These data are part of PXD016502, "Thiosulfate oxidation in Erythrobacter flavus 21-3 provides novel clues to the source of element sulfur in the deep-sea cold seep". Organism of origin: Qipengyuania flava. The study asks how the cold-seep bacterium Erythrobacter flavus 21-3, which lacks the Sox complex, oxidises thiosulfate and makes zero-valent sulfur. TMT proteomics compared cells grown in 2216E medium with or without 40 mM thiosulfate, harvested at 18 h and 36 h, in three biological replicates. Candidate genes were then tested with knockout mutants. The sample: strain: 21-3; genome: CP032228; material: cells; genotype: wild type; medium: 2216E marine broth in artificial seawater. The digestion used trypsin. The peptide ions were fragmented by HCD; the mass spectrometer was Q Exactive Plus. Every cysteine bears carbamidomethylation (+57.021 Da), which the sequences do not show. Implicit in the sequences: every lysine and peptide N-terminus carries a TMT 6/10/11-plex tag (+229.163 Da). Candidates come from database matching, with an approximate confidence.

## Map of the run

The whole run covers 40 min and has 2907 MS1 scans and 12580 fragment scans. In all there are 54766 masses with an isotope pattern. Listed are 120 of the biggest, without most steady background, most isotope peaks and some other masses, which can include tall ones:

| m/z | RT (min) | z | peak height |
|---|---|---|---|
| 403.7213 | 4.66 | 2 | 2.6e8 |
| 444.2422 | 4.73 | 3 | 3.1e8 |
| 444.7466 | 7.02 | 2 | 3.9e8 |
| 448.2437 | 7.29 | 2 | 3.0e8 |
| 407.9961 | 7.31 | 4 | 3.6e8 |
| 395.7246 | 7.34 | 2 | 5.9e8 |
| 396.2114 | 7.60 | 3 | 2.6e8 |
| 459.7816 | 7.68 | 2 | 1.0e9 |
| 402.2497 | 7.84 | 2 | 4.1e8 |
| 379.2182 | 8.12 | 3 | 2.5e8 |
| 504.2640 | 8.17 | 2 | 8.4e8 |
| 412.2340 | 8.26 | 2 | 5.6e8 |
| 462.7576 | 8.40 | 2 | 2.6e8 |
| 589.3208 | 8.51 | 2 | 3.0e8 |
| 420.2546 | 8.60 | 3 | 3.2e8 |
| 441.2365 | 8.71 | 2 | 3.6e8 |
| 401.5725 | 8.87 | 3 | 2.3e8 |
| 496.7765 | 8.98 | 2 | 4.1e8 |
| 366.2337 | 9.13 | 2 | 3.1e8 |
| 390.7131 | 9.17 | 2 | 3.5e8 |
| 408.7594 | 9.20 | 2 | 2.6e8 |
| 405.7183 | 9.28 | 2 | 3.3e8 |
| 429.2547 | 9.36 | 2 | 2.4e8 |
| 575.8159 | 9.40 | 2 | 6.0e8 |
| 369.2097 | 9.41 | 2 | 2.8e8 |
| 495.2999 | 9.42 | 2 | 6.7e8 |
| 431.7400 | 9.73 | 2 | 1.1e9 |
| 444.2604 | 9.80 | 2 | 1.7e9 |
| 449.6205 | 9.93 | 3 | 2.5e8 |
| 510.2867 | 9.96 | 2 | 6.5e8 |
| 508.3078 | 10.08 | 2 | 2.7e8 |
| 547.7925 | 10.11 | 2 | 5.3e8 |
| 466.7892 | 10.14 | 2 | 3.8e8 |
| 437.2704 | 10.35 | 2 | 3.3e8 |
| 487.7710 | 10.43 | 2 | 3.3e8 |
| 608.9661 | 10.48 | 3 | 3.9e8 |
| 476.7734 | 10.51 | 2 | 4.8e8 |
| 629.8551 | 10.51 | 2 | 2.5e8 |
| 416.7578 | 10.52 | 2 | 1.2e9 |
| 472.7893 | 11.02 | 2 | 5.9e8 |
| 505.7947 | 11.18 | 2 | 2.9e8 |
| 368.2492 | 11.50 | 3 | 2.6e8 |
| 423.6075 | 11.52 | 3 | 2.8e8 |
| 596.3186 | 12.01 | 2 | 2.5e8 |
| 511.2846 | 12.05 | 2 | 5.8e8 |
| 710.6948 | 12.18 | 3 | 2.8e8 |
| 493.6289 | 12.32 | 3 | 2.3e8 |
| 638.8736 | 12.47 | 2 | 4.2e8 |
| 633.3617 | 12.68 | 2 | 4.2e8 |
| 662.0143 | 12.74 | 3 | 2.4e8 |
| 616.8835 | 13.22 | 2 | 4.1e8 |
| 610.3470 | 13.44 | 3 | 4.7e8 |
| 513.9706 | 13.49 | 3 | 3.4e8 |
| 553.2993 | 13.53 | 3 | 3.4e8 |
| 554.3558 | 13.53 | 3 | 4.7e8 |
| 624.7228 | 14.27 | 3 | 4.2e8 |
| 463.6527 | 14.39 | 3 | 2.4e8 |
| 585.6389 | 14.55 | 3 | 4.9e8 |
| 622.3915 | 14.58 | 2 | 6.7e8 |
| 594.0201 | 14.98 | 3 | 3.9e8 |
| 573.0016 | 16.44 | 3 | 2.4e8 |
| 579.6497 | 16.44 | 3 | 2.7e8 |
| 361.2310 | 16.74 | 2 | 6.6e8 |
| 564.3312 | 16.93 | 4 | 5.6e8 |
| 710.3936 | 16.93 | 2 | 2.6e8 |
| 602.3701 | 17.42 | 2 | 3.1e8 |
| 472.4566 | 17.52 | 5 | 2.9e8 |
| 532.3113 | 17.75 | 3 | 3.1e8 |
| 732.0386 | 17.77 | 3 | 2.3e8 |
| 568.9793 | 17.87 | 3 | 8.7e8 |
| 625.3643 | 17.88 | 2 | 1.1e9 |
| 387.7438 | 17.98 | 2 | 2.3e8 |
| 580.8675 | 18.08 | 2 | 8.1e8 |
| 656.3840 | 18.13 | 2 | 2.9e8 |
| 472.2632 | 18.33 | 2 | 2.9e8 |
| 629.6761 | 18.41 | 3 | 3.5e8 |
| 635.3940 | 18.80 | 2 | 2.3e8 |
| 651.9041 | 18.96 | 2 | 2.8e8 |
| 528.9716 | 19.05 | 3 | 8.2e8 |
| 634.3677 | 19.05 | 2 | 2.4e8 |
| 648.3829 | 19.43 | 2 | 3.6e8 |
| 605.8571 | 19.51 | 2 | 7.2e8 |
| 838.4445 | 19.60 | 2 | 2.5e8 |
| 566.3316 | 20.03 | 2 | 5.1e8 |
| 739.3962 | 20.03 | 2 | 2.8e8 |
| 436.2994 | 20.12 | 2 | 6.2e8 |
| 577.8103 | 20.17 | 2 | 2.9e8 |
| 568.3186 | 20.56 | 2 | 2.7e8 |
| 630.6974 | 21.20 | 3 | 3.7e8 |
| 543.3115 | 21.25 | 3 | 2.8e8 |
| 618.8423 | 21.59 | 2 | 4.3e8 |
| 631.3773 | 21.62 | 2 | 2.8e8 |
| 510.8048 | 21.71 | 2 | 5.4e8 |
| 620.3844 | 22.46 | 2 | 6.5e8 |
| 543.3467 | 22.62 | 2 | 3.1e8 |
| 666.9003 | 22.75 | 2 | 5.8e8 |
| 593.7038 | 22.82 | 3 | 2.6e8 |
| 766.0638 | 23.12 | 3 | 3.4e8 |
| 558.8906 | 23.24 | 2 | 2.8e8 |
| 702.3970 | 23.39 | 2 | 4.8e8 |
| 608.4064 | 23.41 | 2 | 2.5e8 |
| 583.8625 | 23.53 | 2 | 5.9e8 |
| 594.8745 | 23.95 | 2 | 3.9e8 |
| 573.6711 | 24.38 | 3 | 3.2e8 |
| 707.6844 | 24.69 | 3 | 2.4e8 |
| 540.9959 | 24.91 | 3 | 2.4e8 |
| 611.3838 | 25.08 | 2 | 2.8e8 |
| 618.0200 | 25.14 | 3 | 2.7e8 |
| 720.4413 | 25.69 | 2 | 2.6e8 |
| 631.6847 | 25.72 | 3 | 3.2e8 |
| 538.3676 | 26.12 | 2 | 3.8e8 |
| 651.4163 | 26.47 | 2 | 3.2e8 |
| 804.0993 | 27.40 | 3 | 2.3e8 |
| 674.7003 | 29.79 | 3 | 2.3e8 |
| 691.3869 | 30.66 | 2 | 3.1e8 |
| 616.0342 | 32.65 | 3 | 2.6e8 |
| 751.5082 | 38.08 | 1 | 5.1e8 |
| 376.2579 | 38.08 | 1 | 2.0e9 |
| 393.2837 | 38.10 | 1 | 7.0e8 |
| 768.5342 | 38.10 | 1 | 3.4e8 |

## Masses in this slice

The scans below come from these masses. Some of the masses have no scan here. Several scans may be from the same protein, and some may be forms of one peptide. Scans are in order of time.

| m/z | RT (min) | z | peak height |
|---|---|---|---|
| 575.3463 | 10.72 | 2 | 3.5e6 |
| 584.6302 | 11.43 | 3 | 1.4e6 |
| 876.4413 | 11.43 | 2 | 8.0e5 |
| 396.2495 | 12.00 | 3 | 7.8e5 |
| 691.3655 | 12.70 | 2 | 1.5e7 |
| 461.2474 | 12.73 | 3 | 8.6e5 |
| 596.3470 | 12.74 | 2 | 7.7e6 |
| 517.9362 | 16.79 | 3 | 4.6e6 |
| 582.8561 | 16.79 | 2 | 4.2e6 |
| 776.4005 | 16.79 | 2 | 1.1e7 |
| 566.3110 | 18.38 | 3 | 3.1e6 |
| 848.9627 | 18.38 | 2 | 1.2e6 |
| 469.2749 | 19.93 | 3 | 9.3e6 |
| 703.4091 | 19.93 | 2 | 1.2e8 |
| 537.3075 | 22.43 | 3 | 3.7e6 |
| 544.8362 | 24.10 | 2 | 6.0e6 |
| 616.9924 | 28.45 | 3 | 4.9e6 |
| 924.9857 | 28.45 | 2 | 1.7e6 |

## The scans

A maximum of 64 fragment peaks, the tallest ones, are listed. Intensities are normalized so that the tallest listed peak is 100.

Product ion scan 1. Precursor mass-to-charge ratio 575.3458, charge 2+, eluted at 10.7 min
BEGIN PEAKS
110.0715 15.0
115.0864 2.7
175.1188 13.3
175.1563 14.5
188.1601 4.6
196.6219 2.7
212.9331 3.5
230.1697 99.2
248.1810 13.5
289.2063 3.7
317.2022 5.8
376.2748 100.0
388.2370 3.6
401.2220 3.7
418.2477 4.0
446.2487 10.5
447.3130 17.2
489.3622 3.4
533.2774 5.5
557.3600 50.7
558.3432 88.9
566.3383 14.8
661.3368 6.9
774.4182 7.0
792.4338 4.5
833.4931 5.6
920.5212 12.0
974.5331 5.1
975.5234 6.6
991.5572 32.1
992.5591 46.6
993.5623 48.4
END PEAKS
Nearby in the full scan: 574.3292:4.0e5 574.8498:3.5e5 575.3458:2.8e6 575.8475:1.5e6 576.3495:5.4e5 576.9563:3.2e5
Rank 1: SSEAGLK (prob. 60%)
Assigned peaks:
230.1697 → intact tag
289.2063 → a1
317.2022 → b1
376.2748 → y1
489.3622 → y2
533.2774 → b3
566.3383 → p-H2O^2+
661.3368 → b5
774.4182 → b6
833.4931 → y6

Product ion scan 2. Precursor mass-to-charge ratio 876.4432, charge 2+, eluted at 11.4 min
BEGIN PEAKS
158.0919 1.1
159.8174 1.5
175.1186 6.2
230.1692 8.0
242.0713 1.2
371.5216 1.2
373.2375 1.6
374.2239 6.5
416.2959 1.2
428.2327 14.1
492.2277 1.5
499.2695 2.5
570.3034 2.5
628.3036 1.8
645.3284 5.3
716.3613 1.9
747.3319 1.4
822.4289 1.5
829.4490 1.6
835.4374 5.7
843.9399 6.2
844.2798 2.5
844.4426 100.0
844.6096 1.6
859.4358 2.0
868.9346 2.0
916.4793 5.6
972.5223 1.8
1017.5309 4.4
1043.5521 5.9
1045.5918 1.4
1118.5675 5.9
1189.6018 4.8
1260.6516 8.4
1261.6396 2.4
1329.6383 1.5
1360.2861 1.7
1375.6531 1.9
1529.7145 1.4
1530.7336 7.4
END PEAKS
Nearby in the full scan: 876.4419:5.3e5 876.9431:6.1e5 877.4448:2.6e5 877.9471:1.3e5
Rank 1: M[+15.9949]DAATTSLAPANSTR (prob. 99%)
Assigned peaks:
158.0919 → y1-NH3
175.1186 → y1
230.1692 → intact tag
428.2327 → b2-CH4SO
492.2277 → b2
499.2695 → b3-CH4SO
570.3034 → b4-CH4SO
628.3036 → y6-NH3
645.3284 → y6
716.3613 → y7
829.4490 → y8
844.4426 → p-CH4SO^2+
859.4358 → b7-CH4SO
916.4793 → y9
1017.5309 → y10
1043.5521 → b9-CH4SO
1118.5675 → y11
1189.6018 → y12
1260.6516 → y13
1375.6531 → y14

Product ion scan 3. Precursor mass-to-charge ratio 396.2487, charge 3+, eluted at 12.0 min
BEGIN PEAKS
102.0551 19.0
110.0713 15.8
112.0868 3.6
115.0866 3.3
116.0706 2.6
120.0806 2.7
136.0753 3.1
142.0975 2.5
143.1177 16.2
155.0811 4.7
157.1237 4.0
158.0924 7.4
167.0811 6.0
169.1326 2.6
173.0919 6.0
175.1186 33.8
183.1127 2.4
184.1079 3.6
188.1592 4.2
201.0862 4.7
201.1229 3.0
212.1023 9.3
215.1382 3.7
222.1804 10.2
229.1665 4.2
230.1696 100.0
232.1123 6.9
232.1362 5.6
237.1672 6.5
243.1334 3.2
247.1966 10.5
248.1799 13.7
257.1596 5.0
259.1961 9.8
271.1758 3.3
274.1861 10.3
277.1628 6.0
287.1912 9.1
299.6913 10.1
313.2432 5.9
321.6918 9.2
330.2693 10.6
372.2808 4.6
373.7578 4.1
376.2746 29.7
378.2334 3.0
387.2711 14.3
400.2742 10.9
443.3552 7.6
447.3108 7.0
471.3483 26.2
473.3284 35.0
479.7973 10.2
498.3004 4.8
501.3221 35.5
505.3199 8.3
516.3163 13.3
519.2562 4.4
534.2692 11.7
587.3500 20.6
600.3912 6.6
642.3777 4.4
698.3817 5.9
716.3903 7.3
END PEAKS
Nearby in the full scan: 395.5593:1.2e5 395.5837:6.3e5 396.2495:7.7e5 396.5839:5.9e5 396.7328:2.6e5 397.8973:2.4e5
Rank 1: IASVEALVR (prob. 60%)
Assigned peaks:
102.0551 → E immonium
112.0868 → R-NH3 immonium
158.0924 → y1-NH3
175.1186 → y1
230.1696 → intact tag
257.1596 → y2-NH3
274.1861 → y2
387.2711 → y3
473.3284 → a3
501.3221 → b3
587.3500 → y5
600.3912 → b4

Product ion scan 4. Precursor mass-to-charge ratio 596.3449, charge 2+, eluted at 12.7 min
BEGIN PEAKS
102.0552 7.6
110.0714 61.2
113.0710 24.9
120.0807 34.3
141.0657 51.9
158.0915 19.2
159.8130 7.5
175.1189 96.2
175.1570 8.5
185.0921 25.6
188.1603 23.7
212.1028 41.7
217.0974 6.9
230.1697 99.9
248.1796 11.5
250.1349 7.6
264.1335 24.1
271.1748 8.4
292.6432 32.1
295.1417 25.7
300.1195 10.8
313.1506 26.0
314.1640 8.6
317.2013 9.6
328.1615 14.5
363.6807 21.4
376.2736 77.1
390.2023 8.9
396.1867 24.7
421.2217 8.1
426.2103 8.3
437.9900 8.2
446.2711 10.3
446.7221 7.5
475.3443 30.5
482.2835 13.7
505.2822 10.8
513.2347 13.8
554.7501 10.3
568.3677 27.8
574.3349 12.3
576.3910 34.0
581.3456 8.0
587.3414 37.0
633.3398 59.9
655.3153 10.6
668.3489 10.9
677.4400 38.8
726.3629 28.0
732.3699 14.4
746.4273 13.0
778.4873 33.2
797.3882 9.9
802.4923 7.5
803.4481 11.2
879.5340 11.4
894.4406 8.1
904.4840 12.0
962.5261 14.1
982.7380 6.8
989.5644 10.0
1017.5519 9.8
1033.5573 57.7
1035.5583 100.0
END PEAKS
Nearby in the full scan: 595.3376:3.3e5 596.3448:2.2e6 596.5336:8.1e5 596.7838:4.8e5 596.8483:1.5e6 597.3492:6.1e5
Rank 1: STSQIGTLR (prob. 85%)
Assigned peaks:
158.0915 → y1-NH3
175.1189 → y1
230.1697 → intact tag
271.1748 → y2-NH3
317.2013 → b1
446.2711 → y4
505.2822 → b3
587.3414 → p-H2O^2+
633.3398 → b4
746.4273 → b5
803.4481 → b6
904.4840 → b7

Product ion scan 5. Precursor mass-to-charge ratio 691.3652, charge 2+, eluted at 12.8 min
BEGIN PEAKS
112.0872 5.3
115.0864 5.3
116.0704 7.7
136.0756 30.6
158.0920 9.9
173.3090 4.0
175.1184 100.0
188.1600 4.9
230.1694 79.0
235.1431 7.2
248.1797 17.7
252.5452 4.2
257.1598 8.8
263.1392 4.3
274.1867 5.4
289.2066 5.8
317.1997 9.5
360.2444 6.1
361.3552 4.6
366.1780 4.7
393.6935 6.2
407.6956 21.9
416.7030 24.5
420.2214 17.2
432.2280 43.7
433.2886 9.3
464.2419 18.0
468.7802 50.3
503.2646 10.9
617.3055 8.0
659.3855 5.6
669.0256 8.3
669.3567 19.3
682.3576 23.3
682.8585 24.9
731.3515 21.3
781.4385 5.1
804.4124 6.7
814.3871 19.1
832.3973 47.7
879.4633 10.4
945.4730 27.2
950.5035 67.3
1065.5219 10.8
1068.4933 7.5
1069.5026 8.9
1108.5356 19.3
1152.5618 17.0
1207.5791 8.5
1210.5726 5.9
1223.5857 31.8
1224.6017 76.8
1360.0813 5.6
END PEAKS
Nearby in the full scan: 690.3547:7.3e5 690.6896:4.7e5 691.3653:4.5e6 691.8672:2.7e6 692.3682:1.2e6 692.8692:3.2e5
Rank 1: SDAGGNTIYVR (prob. 99%)
Assigned peaks:
112.0872 → R-NH3 immonium
136.0756 → Y immonium
158.0920 → y1-NH3
175.1184 → y1
230.1694 → intact tag
235.1431 → YV-CO internal
257.1598 → y2-NH3
263.1392 → YV internal
274.1867 → y2
289.2066 → a1
317.1997 → b1
420.2214 → y3-NH3
432.2280 → b2
503.2646 → b3
617.3055 → b5
682.3576 → p-H2O^2+
682.8585 → p-NH3^2+
731.3515 → b6
814.3871 → b7-H2O
832.3973 → b7
879.4633 → y8
945.4730 → b8
950.5035 → y9
1065.5219 → y10
1108.5356 → b9

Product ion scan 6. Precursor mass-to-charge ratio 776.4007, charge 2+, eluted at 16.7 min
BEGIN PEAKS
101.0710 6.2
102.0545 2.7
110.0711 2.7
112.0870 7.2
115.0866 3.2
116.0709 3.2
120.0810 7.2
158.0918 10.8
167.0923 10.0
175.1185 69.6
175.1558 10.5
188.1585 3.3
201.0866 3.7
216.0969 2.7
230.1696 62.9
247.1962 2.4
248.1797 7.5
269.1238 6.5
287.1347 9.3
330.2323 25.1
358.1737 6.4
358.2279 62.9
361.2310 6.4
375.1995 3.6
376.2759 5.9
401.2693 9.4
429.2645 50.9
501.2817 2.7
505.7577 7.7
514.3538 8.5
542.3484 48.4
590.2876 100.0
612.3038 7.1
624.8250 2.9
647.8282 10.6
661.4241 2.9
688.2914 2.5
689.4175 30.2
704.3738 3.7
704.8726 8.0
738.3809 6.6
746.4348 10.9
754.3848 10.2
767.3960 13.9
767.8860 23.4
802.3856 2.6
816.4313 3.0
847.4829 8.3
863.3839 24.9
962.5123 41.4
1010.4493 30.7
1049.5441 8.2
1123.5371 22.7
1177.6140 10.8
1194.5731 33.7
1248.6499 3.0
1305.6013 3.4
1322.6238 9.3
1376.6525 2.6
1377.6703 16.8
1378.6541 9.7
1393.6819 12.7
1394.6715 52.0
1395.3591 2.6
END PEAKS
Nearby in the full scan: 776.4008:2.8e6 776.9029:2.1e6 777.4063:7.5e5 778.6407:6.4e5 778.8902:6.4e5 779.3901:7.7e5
Rank 1: QALFGTDSQAER (prob. 99%)
Assigned peaks:
101.0710 → Q immonium
102.0545 → E immonium
112.0870 → R-NH3 immonium
120.0810 → F immonium
158.0918 → y1-NH3
175.1185 → y1
201.0866 → AE internal
216.0969 → SQ internal
230.1696 → intact tag
287.1347 → y2-NH3
330.2323 → a1
358.1737 → y3-NH3
358.2279 → b1
375.1995 → y3
401.2693 → a2
429.2645 → b2
514.3538 → a3
542.3484 → b3
590.2876 → y5
661.4241 → a4
688.2914 → y6-NH3
689.4175 → b4
746.4348 → b5
767.3960 → p-H2O^2+
767.8860 → p-NH3^2+
847.4829 → b6
863.3839 → y8
962.5123 → b7
1010.4493 → y9
1049.5441 → b8
1123.5371 → y10
1194.5731 → y11
1248.6499 → b10
1377.6703 → b11

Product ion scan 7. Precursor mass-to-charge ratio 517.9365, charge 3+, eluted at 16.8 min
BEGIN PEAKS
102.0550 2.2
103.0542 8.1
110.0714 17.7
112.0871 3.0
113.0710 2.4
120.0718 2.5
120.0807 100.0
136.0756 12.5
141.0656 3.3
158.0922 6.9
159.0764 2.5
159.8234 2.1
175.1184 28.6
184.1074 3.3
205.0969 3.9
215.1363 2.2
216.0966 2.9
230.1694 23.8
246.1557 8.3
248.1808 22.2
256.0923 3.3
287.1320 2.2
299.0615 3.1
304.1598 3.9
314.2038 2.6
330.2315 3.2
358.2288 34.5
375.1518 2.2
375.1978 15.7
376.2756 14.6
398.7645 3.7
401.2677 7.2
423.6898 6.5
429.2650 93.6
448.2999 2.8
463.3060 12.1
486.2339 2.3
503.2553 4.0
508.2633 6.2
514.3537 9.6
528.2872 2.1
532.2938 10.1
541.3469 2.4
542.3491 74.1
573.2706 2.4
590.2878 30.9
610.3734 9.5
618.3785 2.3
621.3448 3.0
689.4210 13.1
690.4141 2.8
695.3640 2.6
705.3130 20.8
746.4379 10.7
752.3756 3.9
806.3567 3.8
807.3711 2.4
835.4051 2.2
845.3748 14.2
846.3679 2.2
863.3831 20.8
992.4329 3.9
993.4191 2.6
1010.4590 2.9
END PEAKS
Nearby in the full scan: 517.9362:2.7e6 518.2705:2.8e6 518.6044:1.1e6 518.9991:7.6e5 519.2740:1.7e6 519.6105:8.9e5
The same neutral mass as scan 6, at another charge and at about the same time. The peaks in common include scan 6's b3, b4, b5, y1, y3, y5, y8 and y9.
Rank 1: QALFGTDSQAER (prob. 99%)
Assigned peaks:
102.0550 → E immonium
112.0871 → R-NH3 immonium
120.0807 → F immonium
141.0656 → GT-H2O internal
158.0922 → y1-NH3
159.0764 → GT internal
175.1184 → y1
205.0969 → FG internal
216.0966 → SQ internal
230.1694 → intact tag
287.1320 → y2-NH3
304.1598 → y2
330.2315 → a1
358.2288 → b1
375.1978 → y3
401.2677 → a2
429.2650 → b2
486.2339 → y4-NH3
503.2553 → y4
514.3537 → a3
542.3491 → b3
590.2878 → y5
689.4210 → b4
705.3130 → y6
746.4379 → b5
806.3567 → y7
845.3748 → y8-H2O
863.3831 → y8
992.4329 → y9-H2O
993.4191 → y9-NH3
1010.4590 → y9

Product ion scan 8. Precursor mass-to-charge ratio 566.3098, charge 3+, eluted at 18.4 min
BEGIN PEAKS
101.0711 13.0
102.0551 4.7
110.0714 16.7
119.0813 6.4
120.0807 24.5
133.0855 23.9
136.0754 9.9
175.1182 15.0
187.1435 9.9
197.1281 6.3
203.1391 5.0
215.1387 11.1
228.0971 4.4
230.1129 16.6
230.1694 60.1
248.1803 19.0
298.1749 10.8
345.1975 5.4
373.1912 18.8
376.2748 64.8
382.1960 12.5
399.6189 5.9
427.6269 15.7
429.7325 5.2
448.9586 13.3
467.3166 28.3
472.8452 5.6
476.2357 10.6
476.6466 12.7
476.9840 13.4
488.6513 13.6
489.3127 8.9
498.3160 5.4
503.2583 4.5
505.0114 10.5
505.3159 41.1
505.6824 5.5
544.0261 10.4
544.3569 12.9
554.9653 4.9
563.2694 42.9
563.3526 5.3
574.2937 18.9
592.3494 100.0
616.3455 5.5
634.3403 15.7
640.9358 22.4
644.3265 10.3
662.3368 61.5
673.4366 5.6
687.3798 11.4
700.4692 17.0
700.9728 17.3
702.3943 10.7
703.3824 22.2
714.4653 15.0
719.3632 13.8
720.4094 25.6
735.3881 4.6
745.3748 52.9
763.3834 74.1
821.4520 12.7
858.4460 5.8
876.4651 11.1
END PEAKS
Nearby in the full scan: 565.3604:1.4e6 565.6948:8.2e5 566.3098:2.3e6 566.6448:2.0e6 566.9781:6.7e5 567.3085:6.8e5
Rank 1: DMSVTLTQSEK (prob. 99%)
Assigned peaks:
101.0711 → Q immonium
102.0551 → E immonium
187.1435 → TL-CO internal
197.1281 → TL-H2O internal
215.1387 → TL internal
230.1129 → TQ internal
230.1694 → intact tag
345.1975 → b1
376.2748 → y1
476.2357 → b2
505.3159 → y2
563.2694 → b3
592.3494 → y3
634.3403 → a4
644.3265 → b4-H2O
662.3368 → b4
702.3943 → y4-H2O
703.3824 → y4-NH3
720.4094 → y4
735.3881 → a5
745.3748 → b5-H2O
763.3834 → b5
821.4520 → y5
858.4460 → b6-H2O
876.4651 → b6

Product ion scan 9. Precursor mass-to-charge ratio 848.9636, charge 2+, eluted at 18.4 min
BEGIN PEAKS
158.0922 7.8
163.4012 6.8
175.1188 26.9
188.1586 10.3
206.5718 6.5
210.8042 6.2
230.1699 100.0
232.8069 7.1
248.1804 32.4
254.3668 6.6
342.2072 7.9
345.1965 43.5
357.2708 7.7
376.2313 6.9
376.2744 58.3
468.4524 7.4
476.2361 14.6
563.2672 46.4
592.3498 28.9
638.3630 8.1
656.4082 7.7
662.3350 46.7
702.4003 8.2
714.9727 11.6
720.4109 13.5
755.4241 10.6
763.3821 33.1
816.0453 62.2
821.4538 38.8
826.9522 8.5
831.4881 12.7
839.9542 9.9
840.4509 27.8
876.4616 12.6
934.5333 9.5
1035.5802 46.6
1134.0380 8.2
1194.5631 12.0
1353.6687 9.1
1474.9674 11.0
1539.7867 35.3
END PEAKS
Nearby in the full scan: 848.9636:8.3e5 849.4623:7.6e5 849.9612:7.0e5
The same neutral mass as scan 8, at another charge and at about the same time. The peaks in common include that scan's b3, b4, b5, b6, y1, y3, y4 and y5.
Rank 1: DMSVTLTQSEK (prob. 99%)
Assigned peaks:
230.1699 → intact tag
345.1965 → b1
376.2744 → y1
476.2361 → b2
563.2672 → b3
592.3498 → y3
662.3350 → b4
702.4003 → y4-H2O
720.4109 → y4
763.3821 → b5
821.4538 → y5
839.9542 → p-H2O^2+
840.4509 → p-NH3^2+
876.4616 → b6
934.5333 → y6
1035.5802 → y7

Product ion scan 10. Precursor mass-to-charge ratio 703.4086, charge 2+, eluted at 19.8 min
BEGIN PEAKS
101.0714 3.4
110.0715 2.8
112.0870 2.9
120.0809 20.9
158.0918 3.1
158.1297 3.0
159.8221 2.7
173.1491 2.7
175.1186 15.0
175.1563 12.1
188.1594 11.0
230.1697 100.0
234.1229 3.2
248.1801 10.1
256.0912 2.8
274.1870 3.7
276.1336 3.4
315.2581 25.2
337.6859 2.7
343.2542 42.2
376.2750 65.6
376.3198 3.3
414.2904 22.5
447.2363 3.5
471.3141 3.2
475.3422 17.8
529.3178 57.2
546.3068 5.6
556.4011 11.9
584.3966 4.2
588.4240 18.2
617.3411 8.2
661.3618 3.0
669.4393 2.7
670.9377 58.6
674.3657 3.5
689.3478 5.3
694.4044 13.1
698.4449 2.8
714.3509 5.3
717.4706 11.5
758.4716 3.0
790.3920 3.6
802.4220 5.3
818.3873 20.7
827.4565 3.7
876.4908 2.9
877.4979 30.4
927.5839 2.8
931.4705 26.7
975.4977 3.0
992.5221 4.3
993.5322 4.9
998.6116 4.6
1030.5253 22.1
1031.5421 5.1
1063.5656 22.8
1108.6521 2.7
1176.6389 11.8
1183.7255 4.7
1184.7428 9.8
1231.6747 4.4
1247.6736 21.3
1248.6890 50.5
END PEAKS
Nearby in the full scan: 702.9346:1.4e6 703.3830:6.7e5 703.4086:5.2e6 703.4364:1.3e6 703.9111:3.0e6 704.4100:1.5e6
Rank 1: LADCELVK (prob. 99%)
Assigned peaks:
230.1697 → intact tag
315.2581 → a1
343.2542 → b1
376.2750 → y1
414.2904 → b2
475.3422 → y2
529.3178 → b3
588.4240 → y3
689.3478 → b4
694.4044 → p-H2O^2+
717.4706 → y4
790.3920 → a5
818.3873 → b5
877.4979 → y5
931.4705 → b6
975.4977 → y6-NH3
992.5221 → y6
993.5322 → y6 13C
1063.5656 → y7

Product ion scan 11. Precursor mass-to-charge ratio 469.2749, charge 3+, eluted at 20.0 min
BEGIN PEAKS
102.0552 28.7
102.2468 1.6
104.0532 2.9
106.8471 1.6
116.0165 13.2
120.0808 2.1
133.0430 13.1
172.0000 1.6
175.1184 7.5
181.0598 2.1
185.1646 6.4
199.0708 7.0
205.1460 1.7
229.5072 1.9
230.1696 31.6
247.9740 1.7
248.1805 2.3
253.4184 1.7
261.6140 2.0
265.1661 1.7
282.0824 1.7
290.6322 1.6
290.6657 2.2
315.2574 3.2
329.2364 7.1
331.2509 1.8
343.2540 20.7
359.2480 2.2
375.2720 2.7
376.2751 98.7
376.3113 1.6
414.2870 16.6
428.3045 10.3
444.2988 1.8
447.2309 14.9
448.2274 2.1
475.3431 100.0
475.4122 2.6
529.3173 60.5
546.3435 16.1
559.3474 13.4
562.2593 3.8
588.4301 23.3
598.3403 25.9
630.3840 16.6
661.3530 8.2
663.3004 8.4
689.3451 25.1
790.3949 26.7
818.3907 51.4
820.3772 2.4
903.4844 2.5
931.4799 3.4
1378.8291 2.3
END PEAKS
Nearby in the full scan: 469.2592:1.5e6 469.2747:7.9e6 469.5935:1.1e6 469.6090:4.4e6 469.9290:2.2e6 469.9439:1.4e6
The same neutral mass as scan 10, in a different charge state and at about the same time. Recurring here: scan 10's b2, b3, b4, b5, b6, y1, y2 and y3.
Rank 1: LADCELVK (prob. 99%)
Assigned peaks:
102.0552 → E immonium
133.0430 → C(cam) immonium
230.1696 → intact tag
315.2574 → a1
343.2540 → b1
359.2480 → y1-NH3
376.2751 → y1
414.2870 → b2
475.3431 → y2
529.3173 → b3
588.4301 → y3
661.3530 → a4
689.3451 → b4
790.3949 → a5
818.3907 → b5
903.4844 → a6
931.4799 → b6

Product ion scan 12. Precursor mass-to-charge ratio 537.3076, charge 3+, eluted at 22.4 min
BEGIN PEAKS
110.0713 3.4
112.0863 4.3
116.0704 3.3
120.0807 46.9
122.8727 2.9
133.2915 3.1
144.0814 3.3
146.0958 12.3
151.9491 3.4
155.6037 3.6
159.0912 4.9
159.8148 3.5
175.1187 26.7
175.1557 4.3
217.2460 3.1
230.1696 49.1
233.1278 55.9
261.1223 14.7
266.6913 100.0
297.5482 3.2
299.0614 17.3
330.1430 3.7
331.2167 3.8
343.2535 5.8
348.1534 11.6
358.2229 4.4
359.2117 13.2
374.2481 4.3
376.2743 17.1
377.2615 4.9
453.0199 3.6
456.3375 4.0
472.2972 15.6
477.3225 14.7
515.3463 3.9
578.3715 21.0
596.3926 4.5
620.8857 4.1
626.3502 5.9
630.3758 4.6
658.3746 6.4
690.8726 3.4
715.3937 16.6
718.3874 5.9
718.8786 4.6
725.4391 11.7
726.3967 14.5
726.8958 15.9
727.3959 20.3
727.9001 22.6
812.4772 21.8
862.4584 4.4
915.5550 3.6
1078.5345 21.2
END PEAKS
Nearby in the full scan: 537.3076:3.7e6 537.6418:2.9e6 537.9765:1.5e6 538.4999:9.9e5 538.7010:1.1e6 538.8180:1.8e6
Rank 1: EIWGFTDKR (prob. 99%)
Assigned peaks:
112.0863 → R-NH3 immonium
120.0807 → F immonium
159.0912 → W immonium
175.1187 → y1
230.1696 → intact tag
266.6913 → y2^2+
331.2167 → a1
359.2117 → b1
472.2972 → b2
515.3463 → y2-NH3
626.3502 → y8^2+
630.3758 → a3
658.3746 → b3
715.3937 → b4
862.4584 → b5
1078.5345 → b7

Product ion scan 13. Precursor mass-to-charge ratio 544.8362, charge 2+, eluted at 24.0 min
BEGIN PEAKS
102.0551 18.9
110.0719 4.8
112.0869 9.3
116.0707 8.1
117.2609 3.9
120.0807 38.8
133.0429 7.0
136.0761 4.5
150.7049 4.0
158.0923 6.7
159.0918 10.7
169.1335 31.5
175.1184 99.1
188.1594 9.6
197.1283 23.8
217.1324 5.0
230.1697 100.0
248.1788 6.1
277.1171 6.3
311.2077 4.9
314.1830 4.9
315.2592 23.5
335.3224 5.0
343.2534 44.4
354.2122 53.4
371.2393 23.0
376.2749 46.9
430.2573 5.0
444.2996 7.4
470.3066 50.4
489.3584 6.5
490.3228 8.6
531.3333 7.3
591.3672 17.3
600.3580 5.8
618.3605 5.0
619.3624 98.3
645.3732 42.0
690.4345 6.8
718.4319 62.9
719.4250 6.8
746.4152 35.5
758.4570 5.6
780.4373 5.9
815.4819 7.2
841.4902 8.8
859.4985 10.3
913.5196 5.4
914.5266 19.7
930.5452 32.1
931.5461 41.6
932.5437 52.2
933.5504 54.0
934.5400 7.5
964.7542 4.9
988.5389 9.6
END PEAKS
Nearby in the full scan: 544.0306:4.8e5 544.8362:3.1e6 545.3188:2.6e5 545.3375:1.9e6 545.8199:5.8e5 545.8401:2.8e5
Rank 1: IFEVPVR (prob. 99%)
Assigned peaks:
102.0551 → E immonium
112.0869 → R-NH3 immonium
120.0807 → F immonium
158.0923 → y1-NH3
169.1335 → VP-CO internal
175.1184 → y1
197.1283 → VP internal
230.1697 → intact tag
277.1171 → FE internal
315.2592 → a1
343.2534 → b1
354.2122 → y3-NH3
371.2393 → y3
470.3066 → y4
490.3228 → b2
591.3672 → a3
619.3624 → b3
690.4345 → a4
718.4319 → b4
746.4152 → y6
815.4819 → b5

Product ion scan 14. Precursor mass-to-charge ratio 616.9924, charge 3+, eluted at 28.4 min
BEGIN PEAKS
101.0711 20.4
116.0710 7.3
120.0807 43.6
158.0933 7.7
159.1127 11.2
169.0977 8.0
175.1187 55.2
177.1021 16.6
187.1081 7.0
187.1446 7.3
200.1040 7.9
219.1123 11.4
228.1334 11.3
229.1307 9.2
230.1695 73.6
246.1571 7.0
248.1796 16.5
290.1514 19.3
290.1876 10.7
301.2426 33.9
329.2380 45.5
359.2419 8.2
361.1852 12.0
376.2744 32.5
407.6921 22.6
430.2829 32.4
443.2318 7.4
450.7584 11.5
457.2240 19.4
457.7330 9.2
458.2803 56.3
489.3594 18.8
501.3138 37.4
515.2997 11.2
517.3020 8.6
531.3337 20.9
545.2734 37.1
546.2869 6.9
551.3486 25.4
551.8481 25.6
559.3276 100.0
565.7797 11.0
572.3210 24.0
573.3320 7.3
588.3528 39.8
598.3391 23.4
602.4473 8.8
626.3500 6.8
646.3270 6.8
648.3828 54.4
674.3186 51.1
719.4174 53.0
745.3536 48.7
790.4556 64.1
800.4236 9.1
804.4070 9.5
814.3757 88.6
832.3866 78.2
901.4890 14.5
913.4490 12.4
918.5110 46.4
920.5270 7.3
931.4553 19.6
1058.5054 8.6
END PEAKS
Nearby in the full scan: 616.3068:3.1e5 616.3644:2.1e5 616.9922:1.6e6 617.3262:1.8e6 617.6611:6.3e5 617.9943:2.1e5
Rank 1: EADEASVQAAFAAIAR (prob. 99%)
Assigned peaks:
101.0711 → Q immonium
120.0807 → F immonium
158.0933 → y1-NH3
159.1127 → SV-CO internal
169.0977 → SV-H2O internal
175.1187 → y1
187.1081 → SV internal
200.1040 → QA internal
219.1123 → AF internal
228.1334 → VQ internal
229.1307 → y2-NH3
230.1695 → intact tag
246.1571 → y2
290.1514 → AAF internal
359.2419 → y3
361.1852 → AAFA internal
501.3138 → y5
545.2734 → b3
646.3270 → a4
648.3828 → y6
674.3186 → b4
719.4174 → y7
745.3536 → b5
790.4556 → y8
814.3757 → b6-H2O
832.3866 → b6
901.4890 → y9-NH3
913.4490 → b7-H2O
918.5110 → y9
931.4553 → b7

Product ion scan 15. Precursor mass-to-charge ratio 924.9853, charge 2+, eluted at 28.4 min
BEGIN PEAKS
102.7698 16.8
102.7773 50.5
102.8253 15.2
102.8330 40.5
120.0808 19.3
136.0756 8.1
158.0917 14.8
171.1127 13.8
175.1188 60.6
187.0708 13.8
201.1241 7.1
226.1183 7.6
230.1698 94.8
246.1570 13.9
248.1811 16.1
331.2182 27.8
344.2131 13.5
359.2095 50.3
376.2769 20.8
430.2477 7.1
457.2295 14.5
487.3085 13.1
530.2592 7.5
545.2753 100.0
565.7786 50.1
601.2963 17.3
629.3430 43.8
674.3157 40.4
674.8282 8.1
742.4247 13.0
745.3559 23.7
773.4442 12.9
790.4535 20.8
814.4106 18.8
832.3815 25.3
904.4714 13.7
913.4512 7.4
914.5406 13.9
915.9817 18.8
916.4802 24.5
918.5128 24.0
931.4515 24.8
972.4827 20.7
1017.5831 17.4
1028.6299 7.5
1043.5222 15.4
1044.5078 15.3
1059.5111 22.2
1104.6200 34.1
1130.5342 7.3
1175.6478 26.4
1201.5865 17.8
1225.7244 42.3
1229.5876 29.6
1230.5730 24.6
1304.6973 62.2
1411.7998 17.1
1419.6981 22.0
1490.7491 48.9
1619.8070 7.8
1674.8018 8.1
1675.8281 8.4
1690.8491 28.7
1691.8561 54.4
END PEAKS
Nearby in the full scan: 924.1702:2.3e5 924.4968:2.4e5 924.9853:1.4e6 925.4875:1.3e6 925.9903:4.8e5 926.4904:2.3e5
The same neutral mass as scan 14, in a different charge state and at about the same time. Recurring here: scan 14's b4, b5, b6, b7, y1, y2, y8 and y9.
Rank 1: EADEASVQAAFAAIAR (prob. 99%)
Assigned peaks:
120.0808 → F immonium
158.0917 → y1-NH3
175.1188 → y1
187.0708 → AD internal
230.1698 → intact tag
246.1570 → y2
331.2182 → a1
359.2095 → b1
430.2477 → b2
545.2753 → b3
674.3157 → b4
745.3559 → b5
790.4535 → y8
832.3815 → b6
913.4512 → b7-H2O
915.9817 → p-H2O^2+
916.4802 → p-NH3^2+
918.5128 → y9
931.4515 → b7
1017.5831 → y10
1059.5111 → b8
1104.6200 → y11
1130.5342 → b9
1175.6478 → y12
1201.5865 → b10
1304.6973 → y13
1419.6981 → b12
1490.7491 → b13

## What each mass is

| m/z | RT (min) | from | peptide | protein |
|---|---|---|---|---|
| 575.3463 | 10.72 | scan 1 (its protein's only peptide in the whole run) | SSEAGLK (uncertain) | nuoN, if the peptide is right (rests on one peptide) |
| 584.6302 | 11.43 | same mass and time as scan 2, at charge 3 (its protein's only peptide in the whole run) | M[+15.9949]DAATTSLAPANSTR | CAAX prenyl protease 2/Lysostaphin resistance protein A-like domain-containing protein (A0A3T1CE80) (rests on one peptide) |
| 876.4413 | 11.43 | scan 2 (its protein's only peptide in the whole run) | M[+15.9949]DAATTSLAPANSTR | CAAX prenyl protease 2/Lysostaphin resistance protein A-like domain-containing protein (A0A3T1CE80) (rests on one peptide) |
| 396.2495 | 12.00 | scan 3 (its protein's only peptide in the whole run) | IASVEALVR (uncertain) | EAL domain-containing protein (A0A5P6NBN4), if the peptide is right (rests on one peptide) |
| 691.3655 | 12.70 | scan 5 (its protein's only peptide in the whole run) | SDAGGNTIYVR | M23 family peptidase (A0A5P6NC84) (rests on one peptide) |
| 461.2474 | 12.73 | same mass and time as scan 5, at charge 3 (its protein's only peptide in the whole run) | SDAGGNTIYVR | M23 family peptidase (A0A5P6NC84) (rests on one peptide) |
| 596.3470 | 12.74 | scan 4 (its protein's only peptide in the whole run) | STSQIGTLR | Flagellar biosynthesis protein FlgL (A0A5P6NEJ6) (rests on one peptide) |
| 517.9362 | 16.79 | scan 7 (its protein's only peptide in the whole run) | QALFGTDSQAER | Amidohydrolase-related domain-containing protein (A0A3T1CF43) (rests on one peptide) |
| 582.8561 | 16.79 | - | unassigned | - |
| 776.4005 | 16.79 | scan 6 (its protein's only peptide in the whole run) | QALFGTDSQAER | Amidohydrolase-related domain-containing protein (A0A3T1CF43) (rests on one peptide) |
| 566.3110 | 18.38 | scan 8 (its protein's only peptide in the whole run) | DMSVTLTQSEK | Uncharacterized protein (A0A222EWF9) (rests on one peptide) |
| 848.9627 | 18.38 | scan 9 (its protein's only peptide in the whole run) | DMSVTLTQSEK | Uncharacterized protein (A0A222EWF9) (rests on one peptide) |
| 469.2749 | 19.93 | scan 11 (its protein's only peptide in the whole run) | LADCELVK | Ubiquinol-cytochrome c reductase (A0A222EVT4) (rests on one peptide) |
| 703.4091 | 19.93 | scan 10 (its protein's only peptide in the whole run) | LADCELVK | Ubiquinol-cytochrome c reductase (A0A222EVT4) (rests on one peptide) |
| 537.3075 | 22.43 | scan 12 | EIWGFTDKR | Zinc metalloprotease (A0A3T1CHR7) |
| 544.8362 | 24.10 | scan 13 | IFEVPVR | Zinc metalloprotease (A0A3T1CHR7) |
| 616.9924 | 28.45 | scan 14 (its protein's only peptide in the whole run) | EADEASVQAAFAAIAR | Uncharacterized protein (A0A5P6N776) (rests on one peptide) |
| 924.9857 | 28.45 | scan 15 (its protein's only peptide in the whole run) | EADEASVQAAFAAIAR | Uncharacterized protein (A0A5P6N776) (rests on one peptide) |

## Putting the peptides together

- Scans 12 and 13: 2 peptides of Zinc metalloprotease (EKJ_13760, A0A3T1CHR7, Qipengyuania flava). These scans cover residues 51-59 and 209-215 of its 380 residues.